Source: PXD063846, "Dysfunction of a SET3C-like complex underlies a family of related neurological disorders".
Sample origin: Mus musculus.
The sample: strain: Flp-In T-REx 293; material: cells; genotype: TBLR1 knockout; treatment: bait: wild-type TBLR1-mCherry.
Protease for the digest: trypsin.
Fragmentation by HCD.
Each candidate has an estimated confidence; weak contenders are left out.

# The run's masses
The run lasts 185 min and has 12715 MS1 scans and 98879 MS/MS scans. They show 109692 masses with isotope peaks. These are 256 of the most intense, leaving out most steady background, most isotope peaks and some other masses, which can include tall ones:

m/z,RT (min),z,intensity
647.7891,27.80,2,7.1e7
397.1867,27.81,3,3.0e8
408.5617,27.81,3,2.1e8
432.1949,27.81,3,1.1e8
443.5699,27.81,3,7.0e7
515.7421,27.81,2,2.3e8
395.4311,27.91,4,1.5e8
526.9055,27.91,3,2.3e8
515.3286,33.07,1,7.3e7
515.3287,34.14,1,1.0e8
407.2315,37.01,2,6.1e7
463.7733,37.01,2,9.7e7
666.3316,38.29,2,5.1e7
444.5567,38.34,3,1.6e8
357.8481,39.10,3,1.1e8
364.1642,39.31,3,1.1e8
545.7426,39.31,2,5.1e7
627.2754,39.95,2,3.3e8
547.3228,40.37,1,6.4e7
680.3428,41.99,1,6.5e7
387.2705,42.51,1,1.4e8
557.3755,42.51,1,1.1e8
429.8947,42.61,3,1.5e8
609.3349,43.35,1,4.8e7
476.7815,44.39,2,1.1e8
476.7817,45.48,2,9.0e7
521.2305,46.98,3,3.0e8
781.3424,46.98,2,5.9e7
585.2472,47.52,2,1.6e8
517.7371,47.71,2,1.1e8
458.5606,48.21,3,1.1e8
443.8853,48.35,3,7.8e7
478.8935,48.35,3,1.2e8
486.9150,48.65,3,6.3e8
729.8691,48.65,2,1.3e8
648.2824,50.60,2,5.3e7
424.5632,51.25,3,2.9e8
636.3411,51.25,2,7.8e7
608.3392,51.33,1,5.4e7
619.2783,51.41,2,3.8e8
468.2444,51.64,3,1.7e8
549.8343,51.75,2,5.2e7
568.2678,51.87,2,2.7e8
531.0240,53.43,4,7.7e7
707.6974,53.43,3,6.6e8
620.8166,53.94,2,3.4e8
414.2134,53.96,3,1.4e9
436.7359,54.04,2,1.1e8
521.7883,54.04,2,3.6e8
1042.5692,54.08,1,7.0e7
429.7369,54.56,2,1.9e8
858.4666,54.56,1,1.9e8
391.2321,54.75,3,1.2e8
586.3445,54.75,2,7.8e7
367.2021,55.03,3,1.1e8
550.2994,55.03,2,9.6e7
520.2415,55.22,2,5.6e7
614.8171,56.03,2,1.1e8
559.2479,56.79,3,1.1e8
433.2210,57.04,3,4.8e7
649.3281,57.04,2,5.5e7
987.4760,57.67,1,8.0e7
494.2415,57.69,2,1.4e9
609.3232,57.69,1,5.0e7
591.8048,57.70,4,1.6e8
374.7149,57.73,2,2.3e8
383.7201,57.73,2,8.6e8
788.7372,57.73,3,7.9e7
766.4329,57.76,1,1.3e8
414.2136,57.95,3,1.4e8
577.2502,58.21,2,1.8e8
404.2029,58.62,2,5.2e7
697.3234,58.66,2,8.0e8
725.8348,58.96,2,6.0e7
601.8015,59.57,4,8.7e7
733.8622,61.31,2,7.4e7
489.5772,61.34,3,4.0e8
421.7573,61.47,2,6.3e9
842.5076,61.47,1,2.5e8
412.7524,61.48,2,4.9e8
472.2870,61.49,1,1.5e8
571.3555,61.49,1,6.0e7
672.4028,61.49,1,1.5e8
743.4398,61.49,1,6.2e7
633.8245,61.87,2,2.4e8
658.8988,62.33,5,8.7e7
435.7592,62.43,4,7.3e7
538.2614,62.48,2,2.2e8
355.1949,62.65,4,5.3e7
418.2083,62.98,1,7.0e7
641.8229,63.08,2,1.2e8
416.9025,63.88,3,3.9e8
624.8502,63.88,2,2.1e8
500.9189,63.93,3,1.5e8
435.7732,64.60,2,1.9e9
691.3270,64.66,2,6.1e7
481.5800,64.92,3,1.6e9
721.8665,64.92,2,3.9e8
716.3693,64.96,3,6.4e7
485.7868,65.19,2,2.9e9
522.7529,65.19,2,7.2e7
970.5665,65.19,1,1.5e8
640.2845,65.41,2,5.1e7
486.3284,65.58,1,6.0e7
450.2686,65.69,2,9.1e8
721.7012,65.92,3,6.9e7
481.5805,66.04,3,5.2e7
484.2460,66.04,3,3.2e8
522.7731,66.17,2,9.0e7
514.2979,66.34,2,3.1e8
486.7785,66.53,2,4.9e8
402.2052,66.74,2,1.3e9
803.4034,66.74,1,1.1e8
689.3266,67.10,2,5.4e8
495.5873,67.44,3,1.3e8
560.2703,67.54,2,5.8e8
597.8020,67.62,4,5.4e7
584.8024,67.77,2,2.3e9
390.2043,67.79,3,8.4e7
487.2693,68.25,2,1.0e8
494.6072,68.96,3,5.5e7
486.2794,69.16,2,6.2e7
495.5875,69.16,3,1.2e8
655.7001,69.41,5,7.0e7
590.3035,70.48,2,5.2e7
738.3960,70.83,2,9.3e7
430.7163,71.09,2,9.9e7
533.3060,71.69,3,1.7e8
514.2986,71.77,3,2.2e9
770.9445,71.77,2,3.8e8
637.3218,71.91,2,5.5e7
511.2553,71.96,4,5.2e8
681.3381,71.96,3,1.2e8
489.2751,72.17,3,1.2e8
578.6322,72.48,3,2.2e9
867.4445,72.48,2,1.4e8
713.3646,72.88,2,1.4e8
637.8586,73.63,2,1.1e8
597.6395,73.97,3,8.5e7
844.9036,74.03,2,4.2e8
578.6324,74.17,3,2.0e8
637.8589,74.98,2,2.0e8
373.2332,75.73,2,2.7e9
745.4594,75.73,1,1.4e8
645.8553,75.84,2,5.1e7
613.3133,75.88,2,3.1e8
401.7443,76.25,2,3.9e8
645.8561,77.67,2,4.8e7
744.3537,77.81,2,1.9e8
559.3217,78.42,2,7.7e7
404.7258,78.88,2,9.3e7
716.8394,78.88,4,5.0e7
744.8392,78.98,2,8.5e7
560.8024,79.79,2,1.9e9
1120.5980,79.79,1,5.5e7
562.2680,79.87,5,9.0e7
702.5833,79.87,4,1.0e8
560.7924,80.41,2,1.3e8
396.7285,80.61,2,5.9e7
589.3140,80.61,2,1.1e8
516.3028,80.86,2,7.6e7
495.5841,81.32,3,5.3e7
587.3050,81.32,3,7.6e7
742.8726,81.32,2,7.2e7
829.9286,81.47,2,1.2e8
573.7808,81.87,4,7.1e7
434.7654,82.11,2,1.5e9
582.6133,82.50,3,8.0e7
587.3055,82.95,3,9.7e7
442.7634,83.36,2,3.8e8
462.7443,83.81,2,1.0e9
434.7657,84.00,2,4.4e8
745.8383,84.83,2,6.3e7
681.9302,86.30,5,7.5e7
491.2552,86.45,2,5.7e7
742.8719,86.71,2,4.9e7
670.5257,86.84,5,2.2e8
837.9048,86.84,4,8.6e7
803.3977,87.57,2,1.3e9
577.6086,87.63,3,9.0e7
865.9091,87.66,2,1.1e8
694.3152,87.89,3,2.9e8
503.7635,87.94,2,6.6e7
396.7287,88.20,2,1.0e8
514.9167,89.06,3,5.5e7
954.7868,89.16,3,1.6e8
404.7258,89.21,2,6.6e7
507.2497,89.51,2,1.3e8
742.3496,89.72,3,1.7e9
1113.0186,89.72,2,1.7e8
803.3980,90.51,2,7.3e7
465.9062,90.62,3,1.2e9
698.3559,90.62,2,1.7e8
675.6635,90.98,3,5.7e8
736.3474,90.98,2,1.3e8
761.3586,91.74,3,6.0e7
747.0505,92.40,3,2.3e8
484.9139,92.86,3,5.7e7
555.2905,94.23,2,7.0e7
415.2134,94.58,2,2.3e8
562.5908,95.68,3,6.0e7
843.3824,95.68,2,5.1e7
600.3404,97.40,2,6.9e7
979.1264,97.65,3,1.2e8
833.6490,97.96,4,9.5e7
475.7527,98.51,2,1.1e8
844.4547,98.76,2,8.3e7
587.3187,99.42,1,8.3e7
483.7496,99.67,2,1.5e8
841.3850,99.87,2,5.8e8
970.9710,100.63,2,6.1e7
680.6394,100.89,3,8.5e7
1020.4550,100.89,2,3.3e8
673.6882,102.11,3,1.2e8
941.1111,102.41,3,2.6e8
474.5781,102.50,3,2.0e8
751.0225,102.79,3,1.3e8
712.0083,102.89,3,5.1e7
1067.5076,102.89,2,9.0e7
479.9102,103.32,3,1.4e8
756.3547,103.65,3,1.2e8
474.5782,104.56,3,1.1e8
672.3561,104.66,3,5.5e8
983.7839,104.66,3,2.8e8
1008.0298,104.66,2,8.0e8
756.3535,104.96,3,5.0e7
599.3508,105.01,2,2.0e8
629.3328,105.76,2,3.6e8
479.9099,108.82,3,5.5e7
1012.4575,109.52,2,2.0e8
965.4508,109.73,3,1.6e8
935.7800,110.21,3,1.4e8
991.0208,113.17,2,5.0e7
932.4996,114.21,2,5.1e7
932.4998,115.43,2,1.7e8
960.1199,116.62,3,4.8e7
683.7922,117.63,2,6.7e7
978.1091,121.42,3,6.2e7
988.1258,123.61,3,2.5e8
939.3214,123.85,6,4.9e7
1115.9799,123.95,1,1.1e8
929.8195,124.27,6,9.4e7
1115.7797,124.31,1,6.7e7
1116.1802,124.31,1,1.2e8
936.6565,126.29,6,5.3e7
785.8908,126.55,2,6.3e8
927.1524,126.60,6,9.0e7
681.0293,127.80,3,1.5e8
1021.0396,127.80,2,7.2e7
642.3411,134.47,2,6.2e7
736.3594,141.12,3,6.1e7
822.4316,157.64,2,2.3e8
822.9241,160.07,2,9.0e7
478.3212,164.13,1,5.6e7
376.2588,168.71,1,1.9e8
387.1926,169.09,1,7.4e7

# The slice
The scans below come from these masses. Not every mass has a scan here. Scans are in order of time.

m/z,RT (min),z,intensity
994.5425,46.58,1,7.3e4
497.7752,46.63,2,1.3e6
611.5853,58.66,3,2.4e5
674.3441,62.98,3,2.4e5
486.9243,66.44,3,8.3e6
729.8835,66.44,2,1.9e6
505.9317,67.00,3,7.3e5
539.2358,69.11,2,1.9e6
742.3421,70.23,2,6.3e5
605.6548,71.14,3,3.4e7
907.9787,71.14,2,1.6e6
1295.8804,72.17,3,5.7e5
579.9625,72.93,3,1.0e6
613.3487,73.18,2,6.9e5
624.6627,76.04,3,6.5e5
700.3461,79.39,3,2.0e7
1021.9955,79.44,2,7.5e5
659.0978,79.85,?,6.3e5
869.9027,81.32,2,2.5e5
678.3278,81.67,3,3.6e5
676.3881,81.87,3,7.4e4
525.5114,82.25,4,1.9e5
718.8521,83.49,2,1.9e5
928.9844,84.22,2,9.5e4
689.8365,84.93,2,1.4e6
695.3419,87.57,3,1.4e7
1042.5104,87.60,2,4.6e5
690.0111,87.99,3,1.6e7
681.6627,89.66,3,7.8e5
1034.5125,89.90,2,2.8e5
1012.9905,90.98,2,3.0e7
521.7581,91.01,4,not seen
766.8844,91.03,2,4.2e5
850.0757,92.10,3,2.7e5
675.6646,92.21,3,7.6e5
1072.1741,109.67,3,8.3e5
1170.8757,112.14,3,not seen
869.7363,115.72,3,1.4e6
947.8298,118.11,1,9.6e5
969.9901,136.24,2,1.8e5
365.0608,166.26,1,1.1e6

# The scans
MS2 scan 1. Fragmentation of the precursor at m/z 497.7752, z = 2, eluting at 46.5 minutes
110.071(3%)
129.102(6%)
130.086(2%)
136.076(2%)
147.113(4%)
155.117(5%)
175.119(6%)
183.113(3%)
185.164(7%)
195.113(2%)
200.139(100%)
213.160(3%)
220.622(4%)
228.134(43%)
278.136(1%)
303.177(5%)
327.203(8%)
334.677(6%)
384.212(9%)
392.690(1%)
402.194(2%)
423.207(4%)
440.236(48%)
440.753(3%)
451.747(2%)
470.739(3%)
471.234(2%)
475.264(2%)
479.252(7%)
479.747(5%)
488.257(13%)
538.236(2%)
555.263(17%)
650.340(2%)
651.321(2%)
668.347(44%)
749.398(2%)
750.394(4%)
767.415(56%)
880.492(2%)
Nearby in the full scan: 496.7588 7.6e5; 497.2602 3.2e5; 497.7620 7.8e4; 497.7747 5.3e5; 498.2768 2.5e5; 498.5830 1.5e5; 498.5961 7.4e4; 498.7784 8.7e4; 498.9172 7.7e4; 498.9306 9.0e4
Ion assignments:
y1 175.12
y3 303.18
y4 440.24
y4++ 220.62
y5 555.26
y5++ 278.14
y6 668.35
y6++ 334.68
y7 767.42
y7++ 384.21
y8 880.49
y8++ 440.75
b2 228.13
b3 327.20
b7 749.40
y4-NH3 423.21
y5-NH3 538.24
y6-H2O 650.34
y6-NH3 651.32
y7-NH3 750.39
a2 200.14
internal-LV-CO 185.16
internal-LV 213.16
imm H 110.07
Top candidate: [Carbamidomethyl]-GLVLDHGAR - 85%; another sequence or form - 15%

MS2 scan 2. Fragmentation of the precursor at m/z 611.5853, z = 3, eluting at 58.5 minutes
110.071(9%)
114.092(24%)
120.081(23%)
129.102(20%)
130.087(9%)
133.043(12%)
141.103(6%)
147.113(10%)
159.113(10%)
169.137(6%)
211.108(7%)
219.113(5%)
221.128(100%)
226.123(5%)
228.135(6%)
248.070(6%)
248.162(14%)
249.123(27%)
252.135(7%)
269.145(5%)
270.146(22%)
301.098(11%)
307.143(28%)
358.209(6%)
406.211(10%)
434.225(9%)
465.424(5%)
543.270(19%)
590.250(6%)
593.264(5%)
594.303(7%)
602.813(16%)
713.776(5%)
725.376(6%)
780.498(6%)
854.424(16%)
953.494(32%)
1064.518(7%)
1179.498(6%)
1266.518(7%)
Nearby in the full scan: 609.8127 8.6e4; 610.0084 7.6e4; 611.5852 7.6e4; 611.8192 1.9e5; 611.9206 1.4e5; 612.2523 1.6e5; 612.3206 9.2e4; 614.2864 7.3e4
Ion assignments:
y1 147.11
y2 307.14
y3 406.21
y4 543.27
y9 1179.50
y9++ 590.25
y10 1266.52
y11++ 713.78
b2 249.12
y1-H2O 129.10
y1-NH3 130.09
a2 221.13
internal-FA 219.11
internal-SC[Carbamidomethyl] 248.07
imm H 110.07
imm F 120.08
imm C(cam) 133.04
Top candidate: TFASC[Carbamidomethyl]STDM[Oxidation]C[Carbamidomethyl]IHVC[Carbamidomethyl]K - 99%

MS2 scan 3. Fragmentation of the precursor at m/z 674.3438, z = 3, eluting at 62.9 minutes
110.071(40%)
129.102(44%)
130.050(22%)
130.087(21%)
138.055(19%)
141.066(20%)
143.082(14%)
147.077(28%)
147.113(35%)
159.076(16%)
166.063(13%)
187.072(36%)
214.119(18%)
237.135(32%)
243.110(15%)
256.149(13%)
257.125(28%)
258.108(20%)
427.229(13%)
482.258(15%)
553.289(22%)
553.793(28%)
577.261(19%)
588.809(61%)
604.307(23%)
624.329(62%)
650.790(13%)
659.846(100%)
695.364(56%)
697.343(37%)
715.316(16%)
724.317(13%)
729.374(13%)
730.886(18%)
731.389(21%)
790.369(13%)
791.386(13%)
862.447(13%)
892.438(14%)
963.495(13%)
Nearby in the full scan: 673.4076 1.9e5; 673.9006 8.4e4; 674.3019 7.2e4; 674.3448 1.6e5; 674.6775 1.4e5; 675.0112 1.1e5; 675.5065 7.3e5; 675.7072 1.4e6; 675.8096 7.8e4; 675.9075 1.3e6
Ion assignments:
y1 147.08
b9 963.50
b9++ 482.26
b11++ 553.29
b12++ 588.81
b13++ 624.33
b14++ 659.85
b15++ 695.36
b16++ 730.89
y1-NH3 130.05
y2-H2O 257.13
y2-NH3 258.11
internal-AA 143.08
internal-AAA 214.12
internal-NQ 243.11
imm H 110.07
b11++ M+1 553.79
b16++ M+1 731.39
Top candidate: DKLAQQHAAAAAAAAAATNQQ - 90%

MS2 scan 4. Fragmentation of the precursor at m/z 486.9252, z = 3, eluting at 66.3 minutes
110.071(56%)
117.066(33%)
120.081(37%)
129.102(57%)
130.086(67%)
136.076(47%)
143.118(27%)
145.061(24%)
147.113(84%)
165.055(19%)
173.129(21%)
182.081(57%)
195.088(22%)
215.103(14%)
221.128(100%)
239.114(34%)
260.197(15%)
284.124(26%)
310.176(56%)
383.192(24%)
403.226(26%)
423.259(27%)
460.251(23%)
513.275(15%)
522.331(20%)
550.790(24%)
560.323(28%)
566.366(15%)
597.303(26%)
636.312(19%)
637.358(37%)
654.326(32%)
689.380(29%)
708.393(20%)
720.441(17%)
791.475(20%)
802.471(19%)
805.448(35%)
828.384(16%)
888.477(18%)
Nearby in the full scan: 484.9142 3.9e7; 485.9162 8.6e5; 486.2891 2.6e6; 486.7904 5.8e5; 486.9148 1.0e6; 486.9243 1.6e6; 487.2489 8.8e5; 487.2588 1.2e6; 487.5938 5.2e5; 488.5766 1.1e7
Ion assignments:
y1 147.11
y2 310.18
y3 423.26
y4 522.33
y5 637.36
y6 708.39
y7 805.45
y7++ 403.23
y10++ 550.79
b2 145.06
b7 654.33
y1-H2O 129.10
y1-NH3 130.09
y8-H2O 888.48
b7-H2O 636.31
a2 117.07
internal-HG 195.09
internal-DV 215.10
internal-TH 239.11
internal-PAD 284.12
internal-PADV 383.19
imm H 110.07
imm Y 136.08
Top candidate: GSITHGTPADVLYK - 99%

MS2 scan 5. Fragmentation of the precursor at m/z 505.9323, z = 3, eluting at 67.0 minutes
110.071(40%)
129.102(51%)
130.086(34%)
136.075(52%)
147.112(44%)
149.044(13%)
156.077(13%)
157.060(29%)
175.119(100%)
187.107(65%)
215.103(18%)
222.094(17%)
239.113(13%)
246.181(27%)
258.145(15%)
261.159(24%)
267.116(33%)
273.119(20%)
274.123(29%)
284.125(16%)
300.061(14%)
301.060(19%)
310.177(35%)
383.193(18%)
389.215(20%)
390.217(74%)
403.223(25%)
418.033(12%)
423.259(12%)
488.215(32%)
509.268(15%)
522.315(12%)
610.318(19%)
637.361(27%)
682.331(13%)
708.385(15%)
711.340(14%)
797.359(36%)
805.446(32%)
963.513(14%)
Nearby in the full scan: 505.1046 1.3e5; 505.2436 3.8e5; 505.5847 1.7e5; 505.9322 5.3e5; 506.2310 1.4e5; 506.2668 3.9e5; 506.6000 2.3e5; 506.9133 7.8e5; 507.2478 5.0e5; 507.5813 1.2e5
Ion assignments:
y1 147.11
y2 310.18
y3 423.26
y5 637.36
y6 708.39
y7 805.45
y7++ 403.22
y9 963.51
b3 258.15
b7 711.34
y1-H2O 129.10
y1-NH3 130.09
internal-PAD 284.13
internal-PADV 383.19
imm H 110.07
imm Y 136.08
Top candidate: GSITH[Carbamidomethyl]GTPADVLYK - 35%; [Carbamidomethyl]-GSITHGTPADVLYK - 30%; another sequence or form - 35%

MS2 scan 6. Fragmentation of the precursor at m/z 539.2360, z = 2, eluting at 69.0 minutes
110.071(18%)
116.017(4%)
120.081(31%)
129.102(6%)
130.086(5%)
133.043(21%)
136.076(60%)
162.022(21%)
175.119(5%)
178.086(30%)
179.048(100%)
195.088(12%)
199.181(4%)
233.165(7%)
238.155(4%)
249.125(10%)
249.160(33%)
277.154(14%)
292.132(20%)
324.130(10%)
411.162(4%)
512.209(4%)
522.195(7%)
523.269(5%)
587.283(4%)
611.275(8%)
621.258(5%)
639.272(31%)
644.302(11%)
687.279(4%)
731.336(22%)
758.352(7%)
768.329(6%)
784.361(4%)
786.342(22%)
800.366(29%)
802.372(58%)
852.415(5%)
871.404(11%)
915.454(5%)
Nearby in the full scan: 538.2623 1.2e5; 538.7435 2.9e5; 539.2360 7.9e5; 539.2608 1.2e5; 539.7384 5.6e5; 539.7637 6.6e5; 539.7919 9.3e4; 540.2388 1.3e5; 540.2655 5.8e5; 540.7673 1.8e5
Ion assignments:
y1 179.05
y2 292.13
b2 195.09
b3 324.13
b4 411.16
b6 639.27
b7 786.34
b5-H2O 522.20
b6-H2O 621.26
b7-H2O 768.33
a6 611.28
a7 758.35
imm H 110.07
imm F 120.08
imm C(cam) 133.04
Top candidate: GHESEVFIC[Carbamidomethyl] - 99%

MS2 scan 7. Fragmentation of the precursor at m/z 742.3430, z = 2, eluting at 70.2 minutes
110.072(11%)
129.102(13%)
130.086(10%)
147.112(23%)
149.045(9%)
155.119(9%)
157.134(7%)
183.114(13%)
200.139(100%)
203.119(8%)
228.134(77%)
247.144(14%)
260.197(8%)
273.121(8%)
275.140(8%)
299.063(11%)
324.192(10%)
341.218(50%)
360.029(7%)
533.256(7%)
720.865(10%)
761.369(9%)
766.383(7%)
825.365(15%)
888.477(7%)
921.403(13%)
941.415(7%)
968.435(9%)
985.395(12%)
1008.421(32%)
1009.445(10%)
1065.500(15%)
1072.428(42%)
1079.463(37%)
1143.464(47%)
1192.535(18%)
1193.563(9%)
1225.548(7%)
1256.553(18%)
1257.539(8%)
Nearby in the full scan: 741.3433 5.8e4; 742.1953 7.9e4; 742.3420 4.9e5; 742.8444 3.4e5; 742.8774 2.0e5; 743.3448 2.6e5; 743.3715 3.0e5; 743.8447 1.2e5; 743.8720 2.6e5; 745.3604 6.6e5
Ion assignments:
y1 147.11
y2 260.20
y7 825.37
y8 985.40
y9 1072.43
y10 1143.46
y11 1256.55
b2 228.13
b3 341.22
y1-H2O 129.10
y1-NH3 130.09
y7-CH4SO 761.37
y8-CH4SO 921.40
y10-CH4SO 1079.46
b3-NH3 324.19
a2 200.14
Top candidate: NLLASC[Carbamidomethyl]SDDM[Oxidation]TLK - 99%

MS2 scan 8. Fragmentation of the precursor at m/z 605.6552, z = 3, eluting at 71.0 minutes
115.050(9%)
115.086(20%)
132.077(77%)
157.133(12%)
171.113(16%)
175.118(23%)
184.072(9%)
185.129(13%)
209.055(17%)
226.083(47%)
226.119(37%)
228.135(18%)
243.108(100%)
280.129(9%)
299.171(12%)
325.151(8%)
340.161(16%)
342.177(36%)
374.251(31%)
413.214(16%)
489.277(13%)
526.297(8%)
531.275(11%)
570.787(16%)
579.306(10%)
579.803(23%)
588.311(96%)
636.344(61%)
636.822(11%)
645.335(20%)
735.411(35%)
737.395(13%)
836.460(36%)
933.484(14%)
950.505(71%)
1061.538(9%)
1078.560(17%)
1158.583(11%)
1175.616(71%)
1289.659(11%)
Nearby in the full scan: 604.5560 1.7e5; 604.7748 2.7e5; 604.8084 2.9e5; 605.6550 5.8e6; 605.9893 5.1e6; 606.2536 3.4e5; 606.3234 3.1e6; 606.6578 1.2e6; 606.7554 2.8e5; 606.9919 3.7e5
Ion assignments:
y1 175.12
y3 374.25
y4 489.28
y5 636.34
y6 735.41
y7 836.46
y8 950.51
y9 1078.56
y10 1175.62
y10++ 588.31
y11 1289.66
y11++ 645.34
b2 243.11
b3 342.18
b4 413.21
b5 526.30
b7 737.40
y8-NH3 933.48
y9-NH3 1061.54
y9-NH3++ 531.28
y10-NH3 1158.58
y10-H2O++ 579.31
y10-NH3++ 579.80
y11-NH3++ 636.82
b2-NH3 226.08
b3-NH3 325.15
internal-AL-CO 157.13
internal-VA 171.11
internal-AL 185.13
internal-PQ 226.12
internal-QV 228.14
internal-QVA 299.17
internal-NPQ 340.16
Top candidate: NQVALNPQNTVFDAKR - 99%

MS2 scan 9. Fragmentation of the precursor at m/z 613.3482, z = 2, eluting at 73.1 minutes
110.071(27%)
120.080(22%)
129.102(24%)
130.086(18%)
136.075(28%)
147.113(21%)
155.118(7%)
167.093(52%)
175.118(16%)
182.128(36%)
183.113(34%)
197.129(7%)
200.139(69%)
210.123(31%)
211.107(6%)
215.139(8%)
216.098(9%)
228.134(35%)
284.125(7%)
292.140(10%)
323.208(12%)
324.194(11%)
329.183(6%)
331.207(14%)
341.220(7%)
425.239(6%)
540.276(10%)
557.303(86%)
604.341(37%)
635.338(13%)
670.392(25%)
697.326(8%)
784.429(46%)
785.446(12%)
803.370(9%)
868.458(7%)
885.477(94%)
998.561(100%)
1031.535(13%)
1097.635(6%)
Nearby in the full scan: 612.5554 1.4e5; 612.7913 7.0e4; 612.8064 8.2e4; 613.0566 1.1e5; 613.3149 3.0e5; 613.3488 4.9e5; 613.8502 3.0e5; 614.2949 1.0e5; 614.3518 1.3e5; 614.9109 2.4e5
Ion assignments:
y1 175.12
y3 331.21
y5 557.30
y6 670.39
y7 784.43
y8 885.48
y9 998.56
y10 1097.64
b2 228.13
b3 341.22
y5-NH3 540.28
y8-NH3 868.46
b2-H2O 210.12
b2-NH3 211.11
b3-H2O 323.21
b3-NH3 324.19
b4-NH3 425.24
a2 200.14
parent-H2O++ 604.34
internal-IT-H2O 197.13
internal-IT 215.14
internal-TN 216.10
internal-PEG 284.13
internal-ITN 329.18
Top candidate: QVITNLPEGVR - 99%

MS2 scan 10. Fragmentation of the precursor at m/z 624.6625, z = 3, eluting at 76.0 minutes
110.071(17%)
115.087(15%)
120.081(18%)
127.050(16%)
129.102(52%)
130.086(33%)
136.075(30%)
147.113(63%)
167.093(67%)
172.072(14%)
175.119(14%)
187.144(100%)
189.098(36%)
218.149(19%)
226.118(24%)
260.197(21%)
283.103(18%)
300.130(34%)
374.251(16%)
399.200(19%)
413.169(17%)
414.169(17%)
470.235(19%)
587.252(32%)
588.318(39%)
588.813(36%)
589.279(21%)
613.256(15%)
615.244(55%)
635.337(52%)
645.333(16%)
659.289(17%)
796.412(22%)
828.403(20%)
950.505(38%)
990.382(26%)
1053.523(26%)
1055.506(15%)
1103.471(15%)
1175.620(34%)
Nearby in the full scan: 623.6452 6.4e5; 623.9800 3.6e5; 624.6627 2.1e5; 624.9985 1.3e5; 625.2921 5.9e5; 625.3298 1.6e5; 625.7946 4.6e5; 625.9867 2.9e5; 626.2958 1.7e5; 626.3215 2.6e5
Relative to scan 8, this peptide measures about 57.02 Da heavier. Recurring here: scan 8's y1, y3, y8, y10, y10++ and y11++. Moved by the same mass: scan 8's b2 to 300.13, b3 to 399.20, b4 to 470.24.
Ion assignments:
y1 175.12
y3 374.25
y8 950.51
y10 1175.62
y10++ 588.32
y11++ 645.33
b1 172.07
b2 300.13
b3 399.20
b4 470.24
b2-NH3 283.10
imm F 120.08
Top candidate: [Carbamidomethyl]-NQVALNPQNTVFDAKR - 85%; another sequence or form - 15%

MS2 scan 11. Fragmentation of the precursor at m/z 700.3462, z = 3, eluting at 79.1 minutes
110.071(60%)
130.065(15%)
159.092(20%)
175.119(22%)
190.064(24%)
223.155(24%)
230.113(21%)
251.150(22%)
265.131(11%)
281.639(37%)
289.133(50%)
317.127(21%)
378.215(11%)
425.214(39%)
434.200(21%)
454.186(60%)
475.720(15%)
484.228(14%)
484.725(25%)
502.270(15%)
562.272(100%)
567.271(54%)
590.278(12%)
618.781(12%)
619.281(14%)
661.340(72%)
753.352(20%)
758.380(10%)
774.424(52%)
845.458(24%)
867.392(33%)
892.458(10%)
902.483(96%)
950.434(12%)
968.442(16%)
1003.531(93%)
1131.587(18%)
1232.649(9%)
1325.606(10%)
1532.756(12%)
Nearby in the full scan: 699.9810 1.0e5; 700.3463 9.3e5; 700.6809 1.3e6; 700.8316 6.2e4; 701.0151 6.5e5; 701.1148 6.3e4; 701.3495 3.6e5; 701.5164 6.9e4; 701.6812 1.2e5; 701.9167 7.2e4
Ion assignments:
y1 175.12
y3 425.21
y4 562.27
y4++ 281.64
y5 661.34
y6 774.42
y7 845.46
y8 902.48
y9 1003.53
y9++ 502.27
y10 1131.59
y13 1532.76
b2 317.13
b3 454.19
b4 567.27
b5 753.35
b6 867.39
b6++ 434.20
b7 968.44
b7++ 484.73
b11 1325.61
b7-H2O 950.43
b7-H2O++ 475.72
b10-H2O++ 618.78
a1 190.06
a2 289.13
internal-HI-CO 223.16
internal-TQ 230.11
internal-HI 251.15
imm H 110.07
imm W 159.09
b10-H2O++ M+1 619.28
Top candidate: [Carbamidomethyl]-C[Carbamidomethyl]VHIWNTQTGALVHSYR - 70%; another sequence or form - 30%

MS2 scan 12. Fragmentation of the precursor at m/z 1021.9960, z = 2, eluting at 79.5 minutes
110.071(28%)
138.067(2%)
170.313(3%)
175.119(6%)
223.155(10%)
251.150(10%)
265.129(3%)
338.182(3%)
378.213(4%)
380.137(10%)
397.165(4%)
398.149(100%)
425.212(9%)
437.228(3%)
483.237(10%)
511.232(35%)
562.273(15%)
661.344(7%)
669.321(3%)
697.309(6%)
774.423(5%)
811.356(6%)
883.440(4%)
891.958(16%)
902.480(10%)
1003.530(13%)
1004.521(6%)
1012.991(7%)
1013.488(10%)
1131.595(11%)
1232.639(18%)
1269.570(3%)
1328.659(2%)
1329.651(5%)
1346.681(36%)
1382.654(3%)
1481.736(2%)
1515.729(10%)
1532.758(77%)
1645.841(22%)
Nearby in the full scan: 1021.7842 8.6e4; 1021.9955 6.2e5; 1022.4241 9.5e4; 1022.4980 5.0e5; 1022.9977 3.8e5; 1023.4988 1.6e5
Ion assignments: nothing assigned
Top candidate: unidentified

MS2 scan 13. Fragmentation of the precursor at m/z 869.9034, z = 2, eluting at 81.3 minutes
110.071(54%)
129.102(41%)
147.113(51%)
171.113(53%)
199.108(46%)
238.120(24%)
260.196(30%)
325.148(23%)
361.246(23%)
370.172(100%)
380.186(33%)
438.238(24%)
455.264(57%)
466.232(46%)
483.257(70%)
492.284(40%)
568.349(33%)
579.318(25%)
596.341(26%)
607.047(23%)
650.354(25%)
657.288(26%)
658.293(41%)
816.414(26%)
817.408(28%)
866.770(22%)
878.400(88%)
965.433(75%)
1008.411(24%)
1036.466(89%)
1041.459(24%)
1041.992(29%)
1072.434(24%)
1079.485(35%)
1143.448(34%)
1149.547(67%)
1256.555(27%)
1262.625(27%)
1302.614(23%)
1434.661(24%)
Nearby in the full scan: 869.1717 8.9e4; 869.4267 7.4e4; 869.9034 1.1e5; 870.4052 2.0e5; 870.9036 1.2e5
Against scan 7, this peptide measures about 255.12 Da heavier. Recurring here: that scan's y1, y2, y9 and y11. Shifted by that mass: that scan's b2 to 483.26 (b5 here), b3 to 596.34 (b6 here).
Ion assignments:
y1 147.11
y2 260.20
y3 361.25
y9 1072.43
y11 1256.56
b2 199.11
b4 370.17
b5 483.26
b6 596.34
y1-H2O 129.10
b3-H2O 238.12
b5-NH3 466.23
b6-NH3 579.32
b7-NH3 650.35
a2 171.11
a5 455.26
a6 568.35
Top candidate: PTGNLLASC[Carbamidomethyl]SDDM[Oxidation]TLK - 99%

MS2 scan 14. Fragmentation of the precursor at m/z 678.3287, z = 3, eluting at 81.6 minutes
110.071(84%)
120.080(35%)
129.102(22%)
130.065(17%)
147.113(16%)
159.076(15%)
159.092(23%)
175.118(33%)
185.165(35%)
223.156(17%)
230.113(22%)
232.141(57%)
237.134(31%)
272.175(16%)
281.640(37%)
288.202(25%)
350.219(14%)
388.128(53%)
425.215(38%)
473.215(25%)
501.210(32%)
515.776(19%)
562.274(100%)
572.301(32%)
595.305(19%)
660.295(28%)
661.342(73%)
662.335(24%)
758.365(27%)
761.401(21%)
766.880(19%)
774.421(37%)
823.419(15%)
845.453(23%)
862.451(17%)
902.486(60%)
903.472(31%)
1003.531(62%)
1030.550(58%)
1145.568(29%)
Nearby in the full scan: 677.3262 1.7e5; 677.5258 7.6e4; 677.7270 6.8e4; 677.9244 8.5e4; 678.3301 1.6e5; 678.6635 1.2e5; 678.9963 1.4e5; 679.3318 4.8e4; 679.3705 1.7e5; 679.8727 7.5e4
Ion assignments:
y1 175.12
y3 425.22
y4 562.27
y4++ 281.64
y5 661.34
y6 774.42
y7 845.45
y8 902.49
y9 1003.53
y13++ 766.88
y14++ 823.42
b3 388.13
b4 501.21
y13-NH3++ 758.37
a4 473.22
internal-TG 159.08
internal-TQ 230.11
internal-VH 237.13
internal-VHI 350.22
imm H 110.07
imm W 159.09
Top candidate: C[Trioxidation]VHIWNTQTGALVHSYR - 85%; another sequence or form - 15%

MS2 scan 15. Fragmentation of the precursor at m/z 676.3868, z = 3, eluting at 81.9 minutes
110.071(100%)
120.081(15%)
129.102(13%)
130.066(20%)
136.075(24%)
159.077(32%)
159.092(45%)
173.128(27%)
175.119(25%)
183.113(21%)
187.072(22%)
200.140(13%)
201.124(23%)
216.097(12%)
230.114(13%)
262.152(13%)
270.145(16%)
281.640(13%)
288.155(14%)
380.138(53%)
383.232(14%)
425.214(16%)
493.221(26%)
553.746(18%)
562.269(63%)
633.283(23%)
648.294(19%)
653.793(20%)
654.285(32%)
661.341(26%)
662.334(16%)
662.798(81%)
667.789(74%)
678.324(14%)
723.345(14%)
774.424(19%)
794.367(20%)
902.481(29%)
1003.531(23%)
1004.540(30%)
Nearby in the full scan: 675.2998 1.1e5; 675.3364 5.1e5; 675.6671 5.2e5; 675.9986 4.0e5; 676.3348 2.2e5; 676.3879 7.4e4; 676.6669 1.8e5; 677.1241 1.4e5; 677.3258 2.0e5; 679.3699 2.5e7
Ion assignments: nothing assigned
Top candidate: none found

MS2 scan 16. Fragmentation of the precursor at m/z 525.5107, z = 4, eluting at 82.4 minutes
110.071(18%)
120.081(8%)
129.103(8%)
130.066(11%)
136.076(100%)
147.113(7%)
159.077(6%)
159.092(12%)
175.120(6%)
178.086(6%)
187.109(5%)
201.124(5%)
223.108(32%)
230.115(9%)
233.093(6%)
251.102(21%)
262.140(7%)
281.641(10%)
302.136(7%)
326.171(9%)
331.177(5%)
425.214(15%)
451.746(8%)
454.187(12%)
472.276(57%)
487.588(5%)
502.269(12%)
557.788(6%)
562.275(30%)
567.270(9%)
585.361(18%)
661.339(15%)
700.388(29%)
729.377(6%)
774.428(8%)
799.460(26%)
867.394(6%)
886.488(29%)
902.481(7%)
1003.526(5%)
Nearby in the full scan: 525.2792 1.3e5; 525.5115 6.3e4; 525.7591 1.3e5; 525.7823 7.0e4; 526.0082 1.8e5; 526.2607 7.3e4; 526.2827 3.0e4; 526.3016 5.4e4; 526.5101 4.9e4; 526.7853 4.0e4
Against scan 14, this peptide measures about 66.05 Da heavier. Recurring here: scan 14's y1, y3, y4, y4++, y5, y6, y8 and y9. Moved by the same mass: scan 14's b3 to 454.19, b4 to 567.27.
Ion assignments:
y1 175.12
y3 425.21
y4 562.28
y4++ 281.64
y5 661.34
y5++ 331.18
y6 774.43
y8 902.48
y8++ 451.75
y9 1003.53
y9++ 502.27
b3 454.19
b4 567.27
b6 867.39
y10-NH3++ 557.79
internal-TG 159.08
internal-SY-CO 223.11
internal-TQ 230.12
internal-SY-H2O 233.09
internal-SY 251.10
imm H 110.07
imm Y 136.08
imm W 159.09
Top candidate: [Carbamidomethyl]-C[Carbamidomethyl]VHIWNTQTGALVHSYR - 60%; C[Carbamidomethyl]VH[Carbamidomethyl]IWNTQTGALVHSYR - 15%; another sequence or form - 25%

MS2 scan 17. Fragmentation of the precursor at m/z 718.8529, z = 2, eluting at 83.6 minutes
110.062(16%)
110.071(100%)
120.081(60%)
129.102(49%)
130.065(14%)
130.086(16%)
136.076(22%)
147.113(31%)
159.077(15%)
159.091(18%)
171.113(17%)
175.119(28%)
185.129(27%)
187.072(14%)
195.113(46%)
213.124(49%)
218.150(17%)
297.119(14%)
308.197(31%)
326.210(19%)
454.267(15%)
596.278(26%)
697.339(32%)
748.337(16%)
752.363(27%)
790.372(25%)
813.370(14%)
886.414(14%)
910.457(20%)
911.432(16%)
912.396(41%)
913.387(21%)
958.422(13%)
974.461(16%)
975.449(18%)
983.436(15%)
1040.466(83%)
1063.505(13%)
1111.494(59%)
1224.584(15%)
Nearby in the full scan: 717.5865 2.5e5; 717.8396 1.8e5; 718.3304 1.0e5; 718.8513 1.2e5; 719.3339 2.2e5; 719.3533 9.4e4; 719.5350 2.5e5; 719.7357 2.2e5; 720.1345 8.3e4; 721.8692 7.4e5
Ion assignments:
y1 175.12
y6 596.28
y8 752.36
y9 912.40
y10 983.44
y11 1040.47
y12 1111.49
y13 1224.58
b2 213.12
b3 326.21
b5 454.27
b2-H2O 195.11
b3-H2O 308.20
a2 185.13
imm Y 136.08
Top candidate: [Delta:H(2)C(2)]-VSLAGAC[Carbamidomethyl]GVGGYGSR - 85%; another sequence or form - 15%

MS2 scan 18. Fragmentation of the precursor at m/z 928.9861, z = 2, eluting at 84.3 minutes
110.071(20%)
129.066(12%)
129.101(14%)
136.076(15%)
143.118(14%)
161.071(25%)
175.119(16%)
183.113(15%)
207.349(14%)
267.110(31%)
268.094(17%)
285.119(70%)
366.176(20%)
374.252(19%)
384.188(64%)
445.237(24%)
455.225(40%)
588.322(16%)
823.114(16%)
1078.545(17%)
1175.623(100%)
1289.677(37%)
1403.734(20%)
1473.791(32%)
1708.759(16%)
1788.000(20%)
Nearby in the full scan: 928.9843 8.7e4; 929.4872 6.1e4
Against scan 10, the neutral mass is about 15.01 Da lighter. The peaks in common include that scan's y1, y3, y10 and y10++. Moved by the same mass: scan 10's b2 to 285.12, b3 to 384.19, b4 to 455.23.
Ion assignments:
y1 175.12
y3 374.25
y9 1078.55
y10 1175.62
y10++ 588.32
y11 1289.68
y13 1473.79
b2 285.12
b3 384.19
b4 455.23
b2-H2O 267.11
b2-NH3 268.09
b3-H2O 366.18
a1 129.07
Top candidate: [Acetyl]-NQVALNPQNTVFDAKR - 75%; another sequence or form - 25%

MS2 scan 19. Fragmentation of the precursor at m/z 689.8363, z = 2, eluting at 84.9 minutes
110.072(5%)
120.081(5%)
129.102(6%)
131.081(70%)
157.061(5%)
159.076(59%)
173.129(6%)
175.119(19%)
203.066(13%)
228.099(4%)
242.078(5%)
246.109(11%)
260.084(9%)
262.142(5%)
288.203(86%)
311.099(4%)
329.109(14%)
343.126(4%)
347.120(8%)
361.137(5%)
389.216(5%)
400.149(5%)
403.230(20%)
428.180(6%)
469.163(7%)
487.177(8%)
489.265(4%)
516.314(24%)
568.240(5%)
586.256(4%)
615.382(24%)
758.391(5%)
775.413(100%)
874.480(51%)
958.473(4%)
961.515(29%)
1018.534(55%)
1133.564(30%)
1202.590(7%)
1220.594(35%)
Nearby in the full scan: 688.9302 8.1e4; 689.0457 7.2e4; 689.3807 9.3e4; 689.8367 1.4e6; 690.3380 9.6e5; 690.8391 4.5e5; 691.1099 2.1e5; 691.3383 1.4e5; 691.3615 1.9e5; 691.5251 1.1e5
Ion assignments:
y1 175.12
y2 288.20
y3 403.23
y4 516.31
y5 615.38
y6 775.41
y7 874.48
y8 961.52
y9 1018.53
y10 1133.56
y11 1220.59
b2 159.08
b3 246.11
b4 361.14
y6-NH3 758.39
y11-H2O 1202.59
b3-H2O 228.10
b4-H2O 343.13
b5-H2O 400.15
b6-H2O 487.18
a2 131.08
internal-SD 203.07
internal-SDGS 347.12
Top candidate: SASDGSVC[Carbamidomethyl]VLDLR - 99%

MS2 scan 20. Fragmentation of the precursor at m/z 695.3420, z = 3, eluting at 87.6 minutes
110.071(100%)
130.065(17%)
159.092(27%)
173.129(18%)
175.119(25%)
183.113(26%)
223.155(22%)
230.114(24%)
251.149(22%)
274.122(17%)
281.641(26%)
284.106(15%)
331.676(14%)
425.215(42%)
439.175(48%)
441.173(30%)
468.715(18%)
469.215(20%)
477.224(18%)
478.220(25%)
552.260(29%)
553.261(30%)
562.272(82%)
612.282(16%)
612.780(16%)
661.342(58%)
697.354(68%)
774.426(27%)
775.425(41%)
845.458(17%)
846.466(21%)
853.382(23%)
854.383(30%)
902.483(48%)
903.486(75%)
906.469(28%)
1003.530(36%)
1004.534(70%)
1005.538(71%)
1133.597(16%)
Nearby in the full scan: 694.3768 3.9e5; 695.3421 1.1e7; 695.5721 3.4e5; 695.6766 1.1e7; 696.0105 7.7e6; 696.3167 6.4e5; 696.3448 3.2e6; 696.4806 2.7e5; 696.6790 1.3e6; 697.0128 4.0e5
Relative to scan 14, the neutral mass is about 51.04 Da heavier. The peaks in common include scan 14's y3, y4, y4++, y5, y6, y7, y8 and y9. Shifted by that mass: scan 14's b3 to 439.18, b4 to 552.26.
Ion assignments:
y1 175.12
y3 425.22
y4 562.27
y4++ 281.64
y5 661.34
y6 774.43
y7 845.46
y8 902.48
y9 1003.53
b3 439.18
b4 552.26
b2-H2O 284.11
a2 274.12
internal-HI-CO 223.16
internal-TQ 230.11
internal-HI 251.15
imm H 110.07
imm W 159.09
Top candidate: [Acetyl]-C[Carbamidomethyl]VHIWNTQTGALVHSYR - 80%; another sequence or form - 20%

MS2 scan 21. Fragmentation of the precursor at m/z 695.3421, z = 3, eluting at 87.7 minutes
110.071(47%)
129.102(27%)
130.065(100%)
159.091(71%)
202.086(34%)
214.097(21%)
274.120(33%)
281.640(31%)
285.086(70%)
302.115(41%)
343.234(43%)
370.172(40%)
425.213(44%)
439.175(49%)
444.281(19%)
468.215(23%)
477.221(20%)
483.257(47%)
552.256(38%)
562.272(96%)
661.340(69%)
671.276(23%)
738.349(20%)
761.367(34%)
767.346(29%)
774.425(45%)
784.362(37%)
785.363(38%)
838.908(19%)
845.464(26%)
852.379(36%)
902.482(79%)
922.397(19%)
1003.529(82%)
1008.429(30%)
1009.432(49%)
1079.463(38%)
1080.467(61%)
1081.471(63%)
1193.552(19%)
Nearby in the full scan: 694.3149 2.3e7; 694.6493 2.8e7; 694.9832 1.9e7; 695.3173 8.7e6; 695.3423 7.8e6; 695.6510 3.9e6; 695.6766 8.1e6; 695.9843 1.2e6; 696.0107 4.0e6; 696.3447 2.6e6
Compared with scan 14, this peptide measures about 51.04 Da heavier. Shared peaks include that scan's y3, y4, y4++, y5, y6, y7, y8 and y9. Moved by the same mass: scan 14's b3 to 439.18, b4 to 552.26.
Ion assignments:
y3 425.21
y4 562.27
y4++ 281.64
y5 661.34
y6 774.43
y7 845.46
y8 902.48
y9 1003.53
b2 302.12
b3 439.18
b4 552.26
b6 852.38
b7++ 477.22
b7-H2O++ 468.22
a2 274.12
imm H 110.07
imm W 159.09
Top candidate: [Acetyl]-C[Carbamidomethyl]VHIWNTQTGALVHSYR - 85%; another sequence or form - 15%

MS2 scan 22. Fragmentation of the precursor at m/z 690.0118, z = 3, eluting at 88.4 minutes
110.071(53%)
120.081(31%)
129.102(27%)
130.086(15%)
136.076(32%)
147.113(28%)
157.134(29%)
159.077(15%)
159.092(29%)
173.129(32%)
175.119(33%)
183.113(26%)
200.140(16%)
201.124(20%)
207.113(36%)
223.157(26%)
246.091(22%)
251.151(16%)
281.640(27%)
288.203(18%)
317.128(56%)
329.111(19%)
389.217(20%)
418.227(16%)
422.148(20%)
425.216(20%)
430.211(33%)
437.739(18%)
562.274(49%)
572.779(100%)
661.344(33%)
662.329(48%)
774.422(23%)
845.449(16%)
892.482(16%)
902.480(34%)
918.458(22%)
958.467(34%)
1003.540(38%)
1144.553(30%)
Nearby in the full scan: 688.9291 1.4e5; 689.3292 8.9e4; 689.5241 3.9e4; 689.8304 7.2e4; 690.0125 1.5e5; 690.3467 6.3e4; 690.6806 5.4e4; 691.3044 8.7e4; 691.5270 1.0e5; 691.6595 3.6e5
Ion assignments:
y1 175.12
y3 425.22
y4 562.27
y4++ 281.64
y5 661.34
y6 774.42
y7 845.45
y8 902.48
y9 1003.54
imm H 110.07
imm Y 136.08
imm W 159.09
Top candidate: [Delta:H(2)C(2)]-C[Carbamidomethyl]VHIWNTQTGALVHSYR - 50%; another sequence or form - 50%

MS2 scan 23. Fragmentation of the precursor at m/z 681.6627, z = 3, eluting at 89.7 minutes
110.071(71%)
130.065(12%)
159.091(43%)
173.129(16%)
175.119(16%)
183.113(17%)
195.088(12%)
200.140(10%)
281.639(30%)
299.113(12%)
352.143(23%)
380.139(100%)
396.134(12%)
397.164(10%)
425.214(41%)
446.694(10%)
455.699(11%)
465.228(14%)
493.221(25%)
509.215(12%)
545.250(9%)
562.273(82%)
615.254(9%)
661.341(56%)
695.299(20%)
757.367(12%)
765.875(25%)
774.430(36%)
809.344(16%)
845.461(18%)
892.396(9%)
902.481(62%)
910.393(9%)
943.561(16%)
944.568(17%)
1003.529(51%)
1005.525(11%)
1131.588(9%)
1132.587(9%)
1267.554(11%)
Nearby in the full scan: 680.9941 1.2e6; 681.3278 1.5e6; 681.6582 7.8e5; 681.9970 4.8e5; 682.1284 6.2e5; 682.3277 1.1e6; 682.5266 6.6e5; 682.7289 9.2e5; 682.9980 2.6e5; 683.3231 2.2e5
Against scan 14, this peptide measures about 10.00 Da heavier. The peaks in common include scan 14's y3, y4, y4++, y5, y6, y7, y8 and y9.
Ion assignments:
y1 175.12
y3 425.21
y4 562.27
y4++ 281.64
y5 661.34
y6 774.43
y7 845.46
y8 902.48
y9 1003.53
y10 1131.59
b3 397.16
y4-NH3 545.25
imm H 110.07
imm W 159.09
y10 M+1 1132.59
Top candidate: C[Carbamidomethyl]VHIWN[Deamidated]TQTGALVHSYR - 55%; C[Carbamidomethyl]VHIWNTQ[Deamidated]TGALVHSYR - 15%; C[Carbamidomethyl]VHIWNTQTGALVHSYR selected as M+1 - 10%; another sequence or form - 20%

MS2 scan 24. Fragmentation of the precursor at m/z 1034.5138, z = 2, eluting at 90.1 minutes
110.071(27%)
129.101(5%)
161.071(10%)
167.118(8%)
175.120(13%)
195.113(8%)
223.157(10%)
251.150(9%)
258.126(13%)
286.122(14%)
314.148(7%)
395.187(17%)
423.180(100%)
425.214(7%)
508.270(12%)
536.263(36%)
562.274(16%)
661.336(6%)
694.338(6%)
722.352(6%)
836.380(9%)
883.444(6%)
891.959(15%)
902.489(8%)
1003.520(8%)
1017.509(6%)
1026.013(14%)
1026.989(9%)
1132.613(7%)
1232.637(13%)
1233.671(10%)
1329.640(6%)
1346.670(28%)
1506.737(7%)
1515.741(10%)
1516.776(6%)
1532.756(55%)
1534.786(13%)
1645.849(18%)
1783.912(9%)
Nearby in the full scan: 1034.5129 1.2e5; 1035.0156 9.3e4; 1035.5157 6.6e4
Relative to scan 21, the neutral mass is about 15.99 Da lighter. Recurring here: that scan's y3, y4, y5, y8 and y9. Moved by the same mass: scan 21's b2 to 286.12, b3 to 423.18, b4 to 536.26, b6 to 836.38.
Ion assignments:
y1 175.12
y3 425.21
y4 562.27
y5 661.34
y8 902.49
y9 1003.52
y11 1232.64
y12 1346.67
y13 1532.76
y14 1645.85
y15++ 891.96
b2 286.12
b3 423.18
b4 536.26
b5 722.35
b6 836.38
b13 1506.74
y12-NH3 1329.64
y13-NH3 1515.74
y15-NH3++ 883.44
a2 258.13
a3 395.19
a4 508.27
parent-NH3++ 1026.01
internal-HI-CO 223.16
internal-HI 251.15
imm H 110.07
Top candidate: [Delta:H(2)C(2)]-C[Carbamidomethyl]VHIWNTQTGALVHSYR - 90%

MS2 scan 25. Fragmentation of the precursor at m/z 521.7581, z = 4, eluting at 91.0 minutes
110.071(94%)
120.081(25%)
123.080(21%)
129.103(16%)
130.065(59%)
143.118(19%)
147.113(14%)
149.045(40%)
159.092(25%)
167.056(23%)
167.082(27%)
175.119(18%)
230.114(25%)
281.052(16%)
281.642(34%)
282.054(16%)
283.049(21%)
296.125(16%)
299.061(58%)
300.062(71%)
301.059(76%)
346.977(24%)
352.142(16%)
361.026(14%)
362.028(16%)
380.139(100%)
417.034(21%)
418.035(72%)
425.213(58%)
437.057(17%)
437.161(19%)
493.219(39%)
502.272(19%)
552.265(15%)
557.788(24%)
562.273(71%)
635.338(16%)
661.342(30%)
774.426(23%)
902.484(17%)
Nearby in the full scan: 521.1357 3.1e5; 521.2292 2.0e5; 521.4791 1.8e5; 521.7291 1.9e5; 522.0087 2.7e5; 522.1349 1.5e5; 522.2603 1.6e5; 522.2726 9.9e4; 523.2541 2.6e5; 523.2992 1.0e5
Same neutral mass as scan 21, in a different charge state, but 3 min later. Shared peaks include scan 21's b4, y3, y4, y4++, y5, y6 and y8.
Ion assignments:
y1 175.12
y3 425.21
y4 562.27
y4++ 281.64
y5 661.34
y6 774.43
y8 902.48
y9++ 502.27
b4 552.27
y10-NH3++ 557.79
internal-TGA 230.11
imm H 110.07
imm W 159.09
Top candidate: [Acetyl]-C[Carbamidomethyl]VHIWNTQTGALVHSYR - 80%; another sequence or form - 20%

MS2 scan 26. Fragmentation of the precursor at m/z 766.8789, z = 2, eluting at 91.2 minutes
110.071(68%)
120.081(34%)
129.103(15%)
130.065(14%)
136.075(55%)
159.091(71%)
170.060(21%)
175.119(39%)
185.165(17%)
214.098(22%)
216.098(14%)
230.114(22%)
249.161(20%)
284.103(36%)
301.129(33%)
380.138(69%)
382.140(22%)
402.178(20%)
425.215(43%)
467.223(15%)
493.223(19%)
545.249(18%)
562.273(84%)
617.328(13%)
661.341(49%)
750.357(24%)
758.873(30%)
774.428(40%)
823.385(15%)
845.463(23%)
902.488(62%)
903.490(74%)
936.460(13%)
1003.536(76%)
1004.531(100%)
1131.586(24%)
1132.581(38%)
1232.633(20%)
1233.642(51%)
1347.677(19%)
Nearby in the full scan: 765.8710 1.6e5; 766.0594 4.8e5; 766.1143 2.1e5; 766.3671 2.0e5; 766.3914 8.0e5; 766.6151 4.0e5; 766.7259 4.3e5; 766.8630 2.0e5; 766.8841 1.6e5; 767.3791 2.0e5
Relative to scan 14, the neutral mass is about 500.22 Da lighter. Shared peaks include that scan's y1, y3, y4, y5, y6, y7, y8 and y9.
Ion assignments:
y1 175.12
y3 425.22
y4 562.27
y5 661.34
y6 774.43
y7 845.46
y8 902.49
y9 1003.54
y10 1131.59
y11 1232.63
b2 301.13
b3 402.18
y4-NH3 545.25
b2-NH3 284.10
internal-NT 216.10
internal-TQ 230.11
imm H 110.07
imm Y 136.08
imm W 159.09
Top candidate: WNTQTGALVHSYR - 90%

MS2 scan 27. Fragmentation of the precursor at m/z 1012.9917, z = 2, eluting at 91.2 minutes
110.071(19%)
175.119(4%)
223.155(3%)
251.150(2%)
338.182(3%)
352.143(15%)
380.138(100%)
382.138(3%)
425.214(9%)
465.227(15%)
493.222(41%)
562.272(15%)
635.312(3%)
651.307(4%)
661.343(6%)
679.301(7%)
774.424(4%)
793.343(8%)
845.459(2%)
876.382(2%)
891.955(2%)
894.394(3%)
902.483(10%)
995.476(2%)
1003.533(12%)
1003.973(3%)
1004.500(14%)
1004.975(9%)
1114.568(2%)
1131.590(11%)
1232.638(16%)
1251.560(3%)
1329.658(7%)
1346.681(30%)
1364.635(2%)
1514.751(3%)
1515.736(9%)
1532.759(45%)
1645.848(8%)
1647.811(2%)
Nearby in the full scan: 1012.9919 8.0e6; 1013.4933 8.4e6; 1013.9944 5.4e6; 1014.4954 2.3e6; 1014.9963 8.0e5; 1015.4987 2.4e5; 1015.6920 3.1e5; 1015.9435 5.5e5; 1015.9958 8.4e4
Against scan 14, the neutral mass is about 8.00 Da lighter. Shared peaks include scan 14's y1, y3, y4, y5, y6, y7, y8 and y9. Shifted by that mass: that scan's b3 to 380.14, b4 to 493.22.
Ion assignments:
y1 175.12
y2 338.18
y3 425.21
y4 562.27
y5 661.34
y6 774.42
y7 845.46
y8 902.48
y9 1003.53
y10 1131.59
y11 1232.64
y12 1346.68
y13 1532.76
y14 1645.85
y15++ 891.96
b3 380.14
b4 493.22
b5 679.30
b6 793.34
b7 894.39
b11 1251.56
b12 1364.64
y10-NH3 1114.57
y12-NH3 1329.66
y13-H2O 1514.75
y13-NH3 1515.74
b7-H2O 876.38
a3 352.14
a4 465.23
a5 651.31
internal-HI-CO 223.16
internal-HI 251.15
imm H 110.07
Top candidate: C[Pyro-carbamidomethyl]VHIWNTQTGALVHSYR - 75%; another sequence or form - 25%

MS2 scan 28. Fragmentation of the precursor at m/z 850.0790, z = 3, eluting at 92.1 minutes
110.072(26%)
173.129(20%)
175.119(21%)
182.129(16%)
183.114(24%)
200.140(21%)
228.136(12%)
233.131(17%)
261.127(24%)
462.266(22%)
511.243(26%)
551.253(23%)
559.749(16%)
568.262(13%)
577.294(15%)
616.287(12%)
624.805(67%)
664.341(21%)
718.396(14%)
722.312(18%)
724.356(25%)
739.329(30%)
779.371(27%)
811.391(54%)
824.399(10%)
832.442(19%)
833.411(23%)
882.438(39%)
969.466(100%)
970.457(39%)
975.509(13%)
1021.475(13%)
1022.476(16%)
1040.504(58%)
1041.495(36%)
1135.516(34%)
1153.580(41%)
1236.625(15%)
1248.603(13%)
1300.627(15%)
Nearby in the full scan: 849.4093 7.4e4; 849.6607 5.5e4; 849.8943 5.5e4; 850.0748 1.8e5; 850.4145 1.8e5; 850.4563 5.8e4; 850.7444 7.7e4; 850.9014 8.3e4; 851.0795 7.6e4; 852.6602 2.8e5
Ion assignments:
y1 175.12
y4 462.27
y5 577.29
y6 724.36
y7 811.39
y8 882.44
y9 969.47
y10 1040.50
y11 1153.58
y12 1300.63
b8 739.33
b11 1021.48
b12 1135.52
b13 1248.60
y12-CH4SO 1236.63
b8-NH3 722.31
a3 228.14
internal-LM[Oxidation]-CO 233.13
internal-LM[Oxidation] 261.13
b11 M+1 1022.48
Top candidate: PTGPGTNNPNANLM[Oxidation]LASASFDSTVR - 99%

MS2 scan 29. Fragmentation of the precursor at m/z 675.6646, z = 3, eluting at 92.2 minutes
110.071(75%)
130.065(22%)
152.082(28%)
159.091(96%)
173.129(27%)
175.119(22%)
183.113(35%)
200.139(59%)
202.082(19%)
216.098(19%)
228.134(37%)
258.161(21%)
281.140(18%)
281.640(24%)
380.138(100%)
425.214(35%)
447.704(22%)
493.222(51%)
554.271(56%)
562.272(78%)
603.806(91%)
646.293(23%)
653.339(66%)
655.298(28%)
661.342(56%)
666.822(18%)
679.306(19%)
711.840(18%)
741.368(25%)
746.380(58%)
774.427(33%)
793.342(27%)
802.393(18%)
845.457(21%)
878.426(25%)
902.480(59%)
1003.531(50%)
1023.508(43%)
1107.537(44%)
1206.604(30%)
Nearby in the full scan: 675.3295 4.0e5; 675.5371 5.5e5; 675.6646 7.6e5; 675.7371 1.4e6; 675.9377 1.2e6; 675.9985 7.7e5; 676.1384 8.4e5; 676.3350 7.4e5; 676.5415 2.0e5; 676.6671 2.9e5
Compared with scan 14, the neutral mass is about 7.99 Da lighter. Recurring here: that scan's y3, y4, y4++, y5, y6, y7, y8 and y9. Shifted by that mass: that scan's b3 to 380.14, b4 to 493.22.
Ion assignments:
y1 175.12
y3 425.21
y4 562.27
y4++ 281.64
y5 661.34
y6 774.43
y7 845.46
y8 902.48
y9 1003.53
b3 380.14
b4 493.22
b5 679.31
b6 793.34
b7++ 447.70
internal-NT 216.10
imm H 110.07
imm W 159.09
Top candidate: C[Pyro-carbamidomethyl]VHIWNTQTGALVHSYR - 70%; another sequence or form - 30%

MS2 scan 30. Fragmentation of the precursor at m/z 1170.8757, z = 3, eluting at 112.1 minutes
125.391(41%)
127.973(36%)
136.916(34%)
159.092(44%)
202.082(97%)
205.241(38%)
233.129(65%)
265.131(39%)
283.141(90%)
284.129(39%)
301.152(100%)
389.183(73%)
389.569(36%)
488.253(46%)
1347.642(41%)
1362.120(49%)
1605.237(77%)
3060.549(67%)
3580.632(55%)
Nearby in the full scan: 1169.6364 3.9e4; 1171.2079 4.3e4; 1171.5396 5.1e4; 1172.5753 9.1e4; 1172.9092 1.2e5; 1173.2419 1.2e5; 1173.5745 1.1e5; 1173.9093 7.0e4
Ion assignments: nothing assigned
Top candidate: unidentified

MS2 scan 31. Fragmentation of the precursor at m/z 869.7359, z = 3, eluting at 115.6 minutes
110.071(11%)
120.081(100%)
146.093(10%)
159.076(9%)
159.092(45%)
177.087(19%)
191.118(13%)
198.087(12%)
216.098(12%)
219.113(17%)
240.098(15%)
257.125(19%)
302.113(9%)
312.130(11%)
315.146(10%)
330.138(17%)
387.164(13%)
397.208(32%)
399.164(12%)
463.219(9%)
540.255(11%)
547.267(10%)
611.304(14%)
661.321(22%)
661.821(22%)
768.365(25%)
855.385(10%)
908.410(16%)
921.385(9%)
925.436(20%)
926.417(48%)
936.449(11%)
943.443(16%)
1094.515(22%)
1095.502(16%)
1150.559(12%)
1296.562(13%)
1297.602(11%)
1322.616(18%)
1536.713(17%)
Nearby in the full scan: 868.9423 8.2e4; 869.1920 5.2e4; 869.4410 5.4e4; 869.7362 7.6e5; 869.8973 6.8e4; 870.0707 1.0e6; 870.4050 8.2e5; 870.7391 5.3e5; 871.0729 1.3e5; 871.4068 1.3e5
Ion assignments:
y2 177.09
b2 257.13
b8 943.44
y2-H2O 159.08
b2-NH3 240.10
b3-NH3 387.16
b7-NH3 855.39
b8-H2O 925.44
b8-NH3 926.42
b8-H2O++ 463.22
b10-NH3 1094.52
b10-H2O++ 547.27
b12-NH3 1322.62
b12-H2O++ 661.32
b12-NH3++ 661.82
b14-NH3 1536.71
b14-H2O++ 768.37
internal-FA-CO 191.12
internal-QS-H2O 198.09
internal-QS 216.10
internal-FA 219.11
internal-DW 302.11
internal-QSN-H2O 312.13
internal-WQ 315.15
internal-QSN 330.14
internal-PALD 397.21
internal-PFHSA 540.26
internal-PALDVD 611.30
imm H 110.07
imm F 120.08
imm W 159.09
Top candidate: QQFPFHSAPALDVDWQSNNTFAS - 60%; another sequence or form - 40%

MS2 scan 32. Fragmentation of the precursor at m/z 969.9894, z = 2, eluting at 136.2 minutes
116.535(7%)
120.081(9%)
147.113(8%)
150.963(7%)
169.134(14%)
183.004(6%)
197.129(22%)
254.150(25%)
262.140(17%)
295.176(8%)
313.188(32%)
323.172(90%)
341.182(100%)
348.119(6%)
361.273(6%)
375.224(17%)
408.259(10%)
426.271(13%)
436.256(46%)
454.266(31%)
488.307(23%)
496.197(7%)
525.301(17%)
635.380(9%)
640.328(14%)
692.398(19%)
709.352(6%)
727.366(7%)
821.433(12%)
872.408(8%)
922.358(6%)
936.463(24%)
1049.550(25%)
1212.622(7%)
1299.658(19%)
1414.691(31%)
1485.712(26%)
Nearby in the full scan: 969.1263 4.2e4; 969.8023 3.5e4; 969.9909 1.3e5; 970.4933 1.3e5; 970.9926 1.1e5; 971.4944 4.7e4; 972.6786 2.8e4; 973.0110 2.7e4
Ion assignments:
y1 147.11
y2 262.14
y3 375.22
y4 488.31
y5 635.38
y6 692.40
y7 821.43
y8 936.46
y9 1049.55
y10 1212.62
y11 1299.66
y12 1414.69
y13 1485.71
b2 197.13
b3 254.15
b4 341.18
b5 454.27
b6 525.30
b7 640.33
b8 727.37
b4-H2O 323.17
b5-H2O 436.26
b8-H2O 709.35
b9-H2O 872.41
a2 169.13
a4 313.19
a5 426.27
imm F 120.08
Top candidate: [Delta:H(2)C(2)]-LGGSLADSYLDEGFLLDK - 90%

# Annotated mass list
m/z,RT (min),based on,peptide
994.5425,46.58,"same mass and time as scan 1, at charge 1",[Carbamidomethyl]-GLVLDHGAR
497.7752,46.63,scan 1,[Carbamidomethyl]-GLVLDHGAR
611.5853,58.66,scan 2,TFASC[Carbamidomethyl]STDM[Oxidation]C[Carbamidomethyl]IHVC[Carbamidomethyl]K
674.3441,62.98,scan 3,DKLAQQHAAAAAAAAAATNQQ
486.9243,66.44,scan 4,GSITHGTPADVLYK
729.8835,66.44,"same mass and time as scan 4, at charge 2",GSITHGTPADVLYK
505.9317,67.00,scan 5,GSITH[Carbamidomethyl]GTPADVLYK (only a guess)
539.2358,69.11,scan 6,GHESEVFIC[Carbamidomethyl]
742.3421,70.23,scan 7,NLLASC[Carbamidomethyl]SDDM[Oxidation]TLK
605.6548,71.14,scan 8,NQVALNPQNTVFDAKR
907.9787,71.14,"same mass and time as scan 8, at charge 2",NQVALNPQNTVFDAKR
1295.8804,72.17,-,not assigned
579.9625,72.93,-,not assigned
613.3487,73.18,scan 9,QVITNLPEGVR
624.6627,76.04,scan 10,[Carbamidomethyl]-NQVALNPQNTVFDAKR
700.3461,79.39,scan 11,[Carbamidomethyl]-C[Carbamidomethyl]VHIWNTQTGALVHSYR (uncertain)
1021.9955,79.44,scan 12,not assigned
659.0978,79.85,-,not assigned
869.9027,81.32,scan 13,PTGNLLASC[Carbamidomethyl]SDDM[Oxidation]TLK
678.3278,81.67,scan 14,C[Trioxidation]VHIWNTQTGALVHSYR
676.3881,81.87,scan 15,not assigned
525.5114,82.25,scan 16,[Carbamidomethyl]-C[Carbamidomethyl]VHIWNTQTGALVHSYR (uncertain)
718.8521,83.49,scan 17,[Delta:H(2)C(2)]-VSLAGAC[Carbamidomethyl]GVGGYGSR
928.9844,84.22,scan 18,[Acetyl]-NQVALNPQNTVFDAKR (uncertain)
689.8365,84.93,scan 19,SASDGSVC[Carbamidomethyl]VLDLR
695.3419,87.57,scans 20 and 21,[Acetyl]-C[Carbamidomethyl]VHIWNTQTGALVHSYR
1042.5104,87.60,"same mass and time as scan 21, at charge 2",[Acetyl]-C[Carbamidomethyl]VHIWNTQTGALVHSYR
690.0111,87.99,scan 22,[Delta:H(2)C(2)]-C[Carbamidomethyl]VHIWNTQTGALVHSYR (only a guess)
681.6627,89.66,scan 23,C[Carbamidomethyl]VHIWN[Deamidated]TQTGALVHSYR (modification uncertain)
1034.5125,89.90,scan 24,[Delta:H(2)C(2)]-C[Carbamidomethyl]VHIWNTQTGALVHSYR
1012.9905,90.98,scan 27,C[Pyro-carbamidomethyl]VHIWNTQTGALVHSYR (uncertain)
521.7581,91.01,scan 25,[Acetyl]-C[Carbamidomethyl]VHIWNTQTGALVHSYR (uncertain)
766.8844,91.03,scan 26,WNTQTGALVHSYR
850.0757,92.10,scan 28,PTGPGTNNPNANLM[Oxidation]LASASFDSTVR
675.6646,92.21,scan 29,C[Pyro-carbamidomethyl]VHIWNTQTGALVHSYR (uncertain)
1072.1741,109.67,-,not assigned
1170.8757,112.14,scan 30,not assigned
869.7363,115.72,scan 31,QQFPFHSAPALDVDWQSNNTFAS (uncertain)
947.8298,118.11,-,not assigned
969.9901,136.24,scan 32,[Delta:H(2)C(2)]-LGGSLADSYLDEGFLLDK
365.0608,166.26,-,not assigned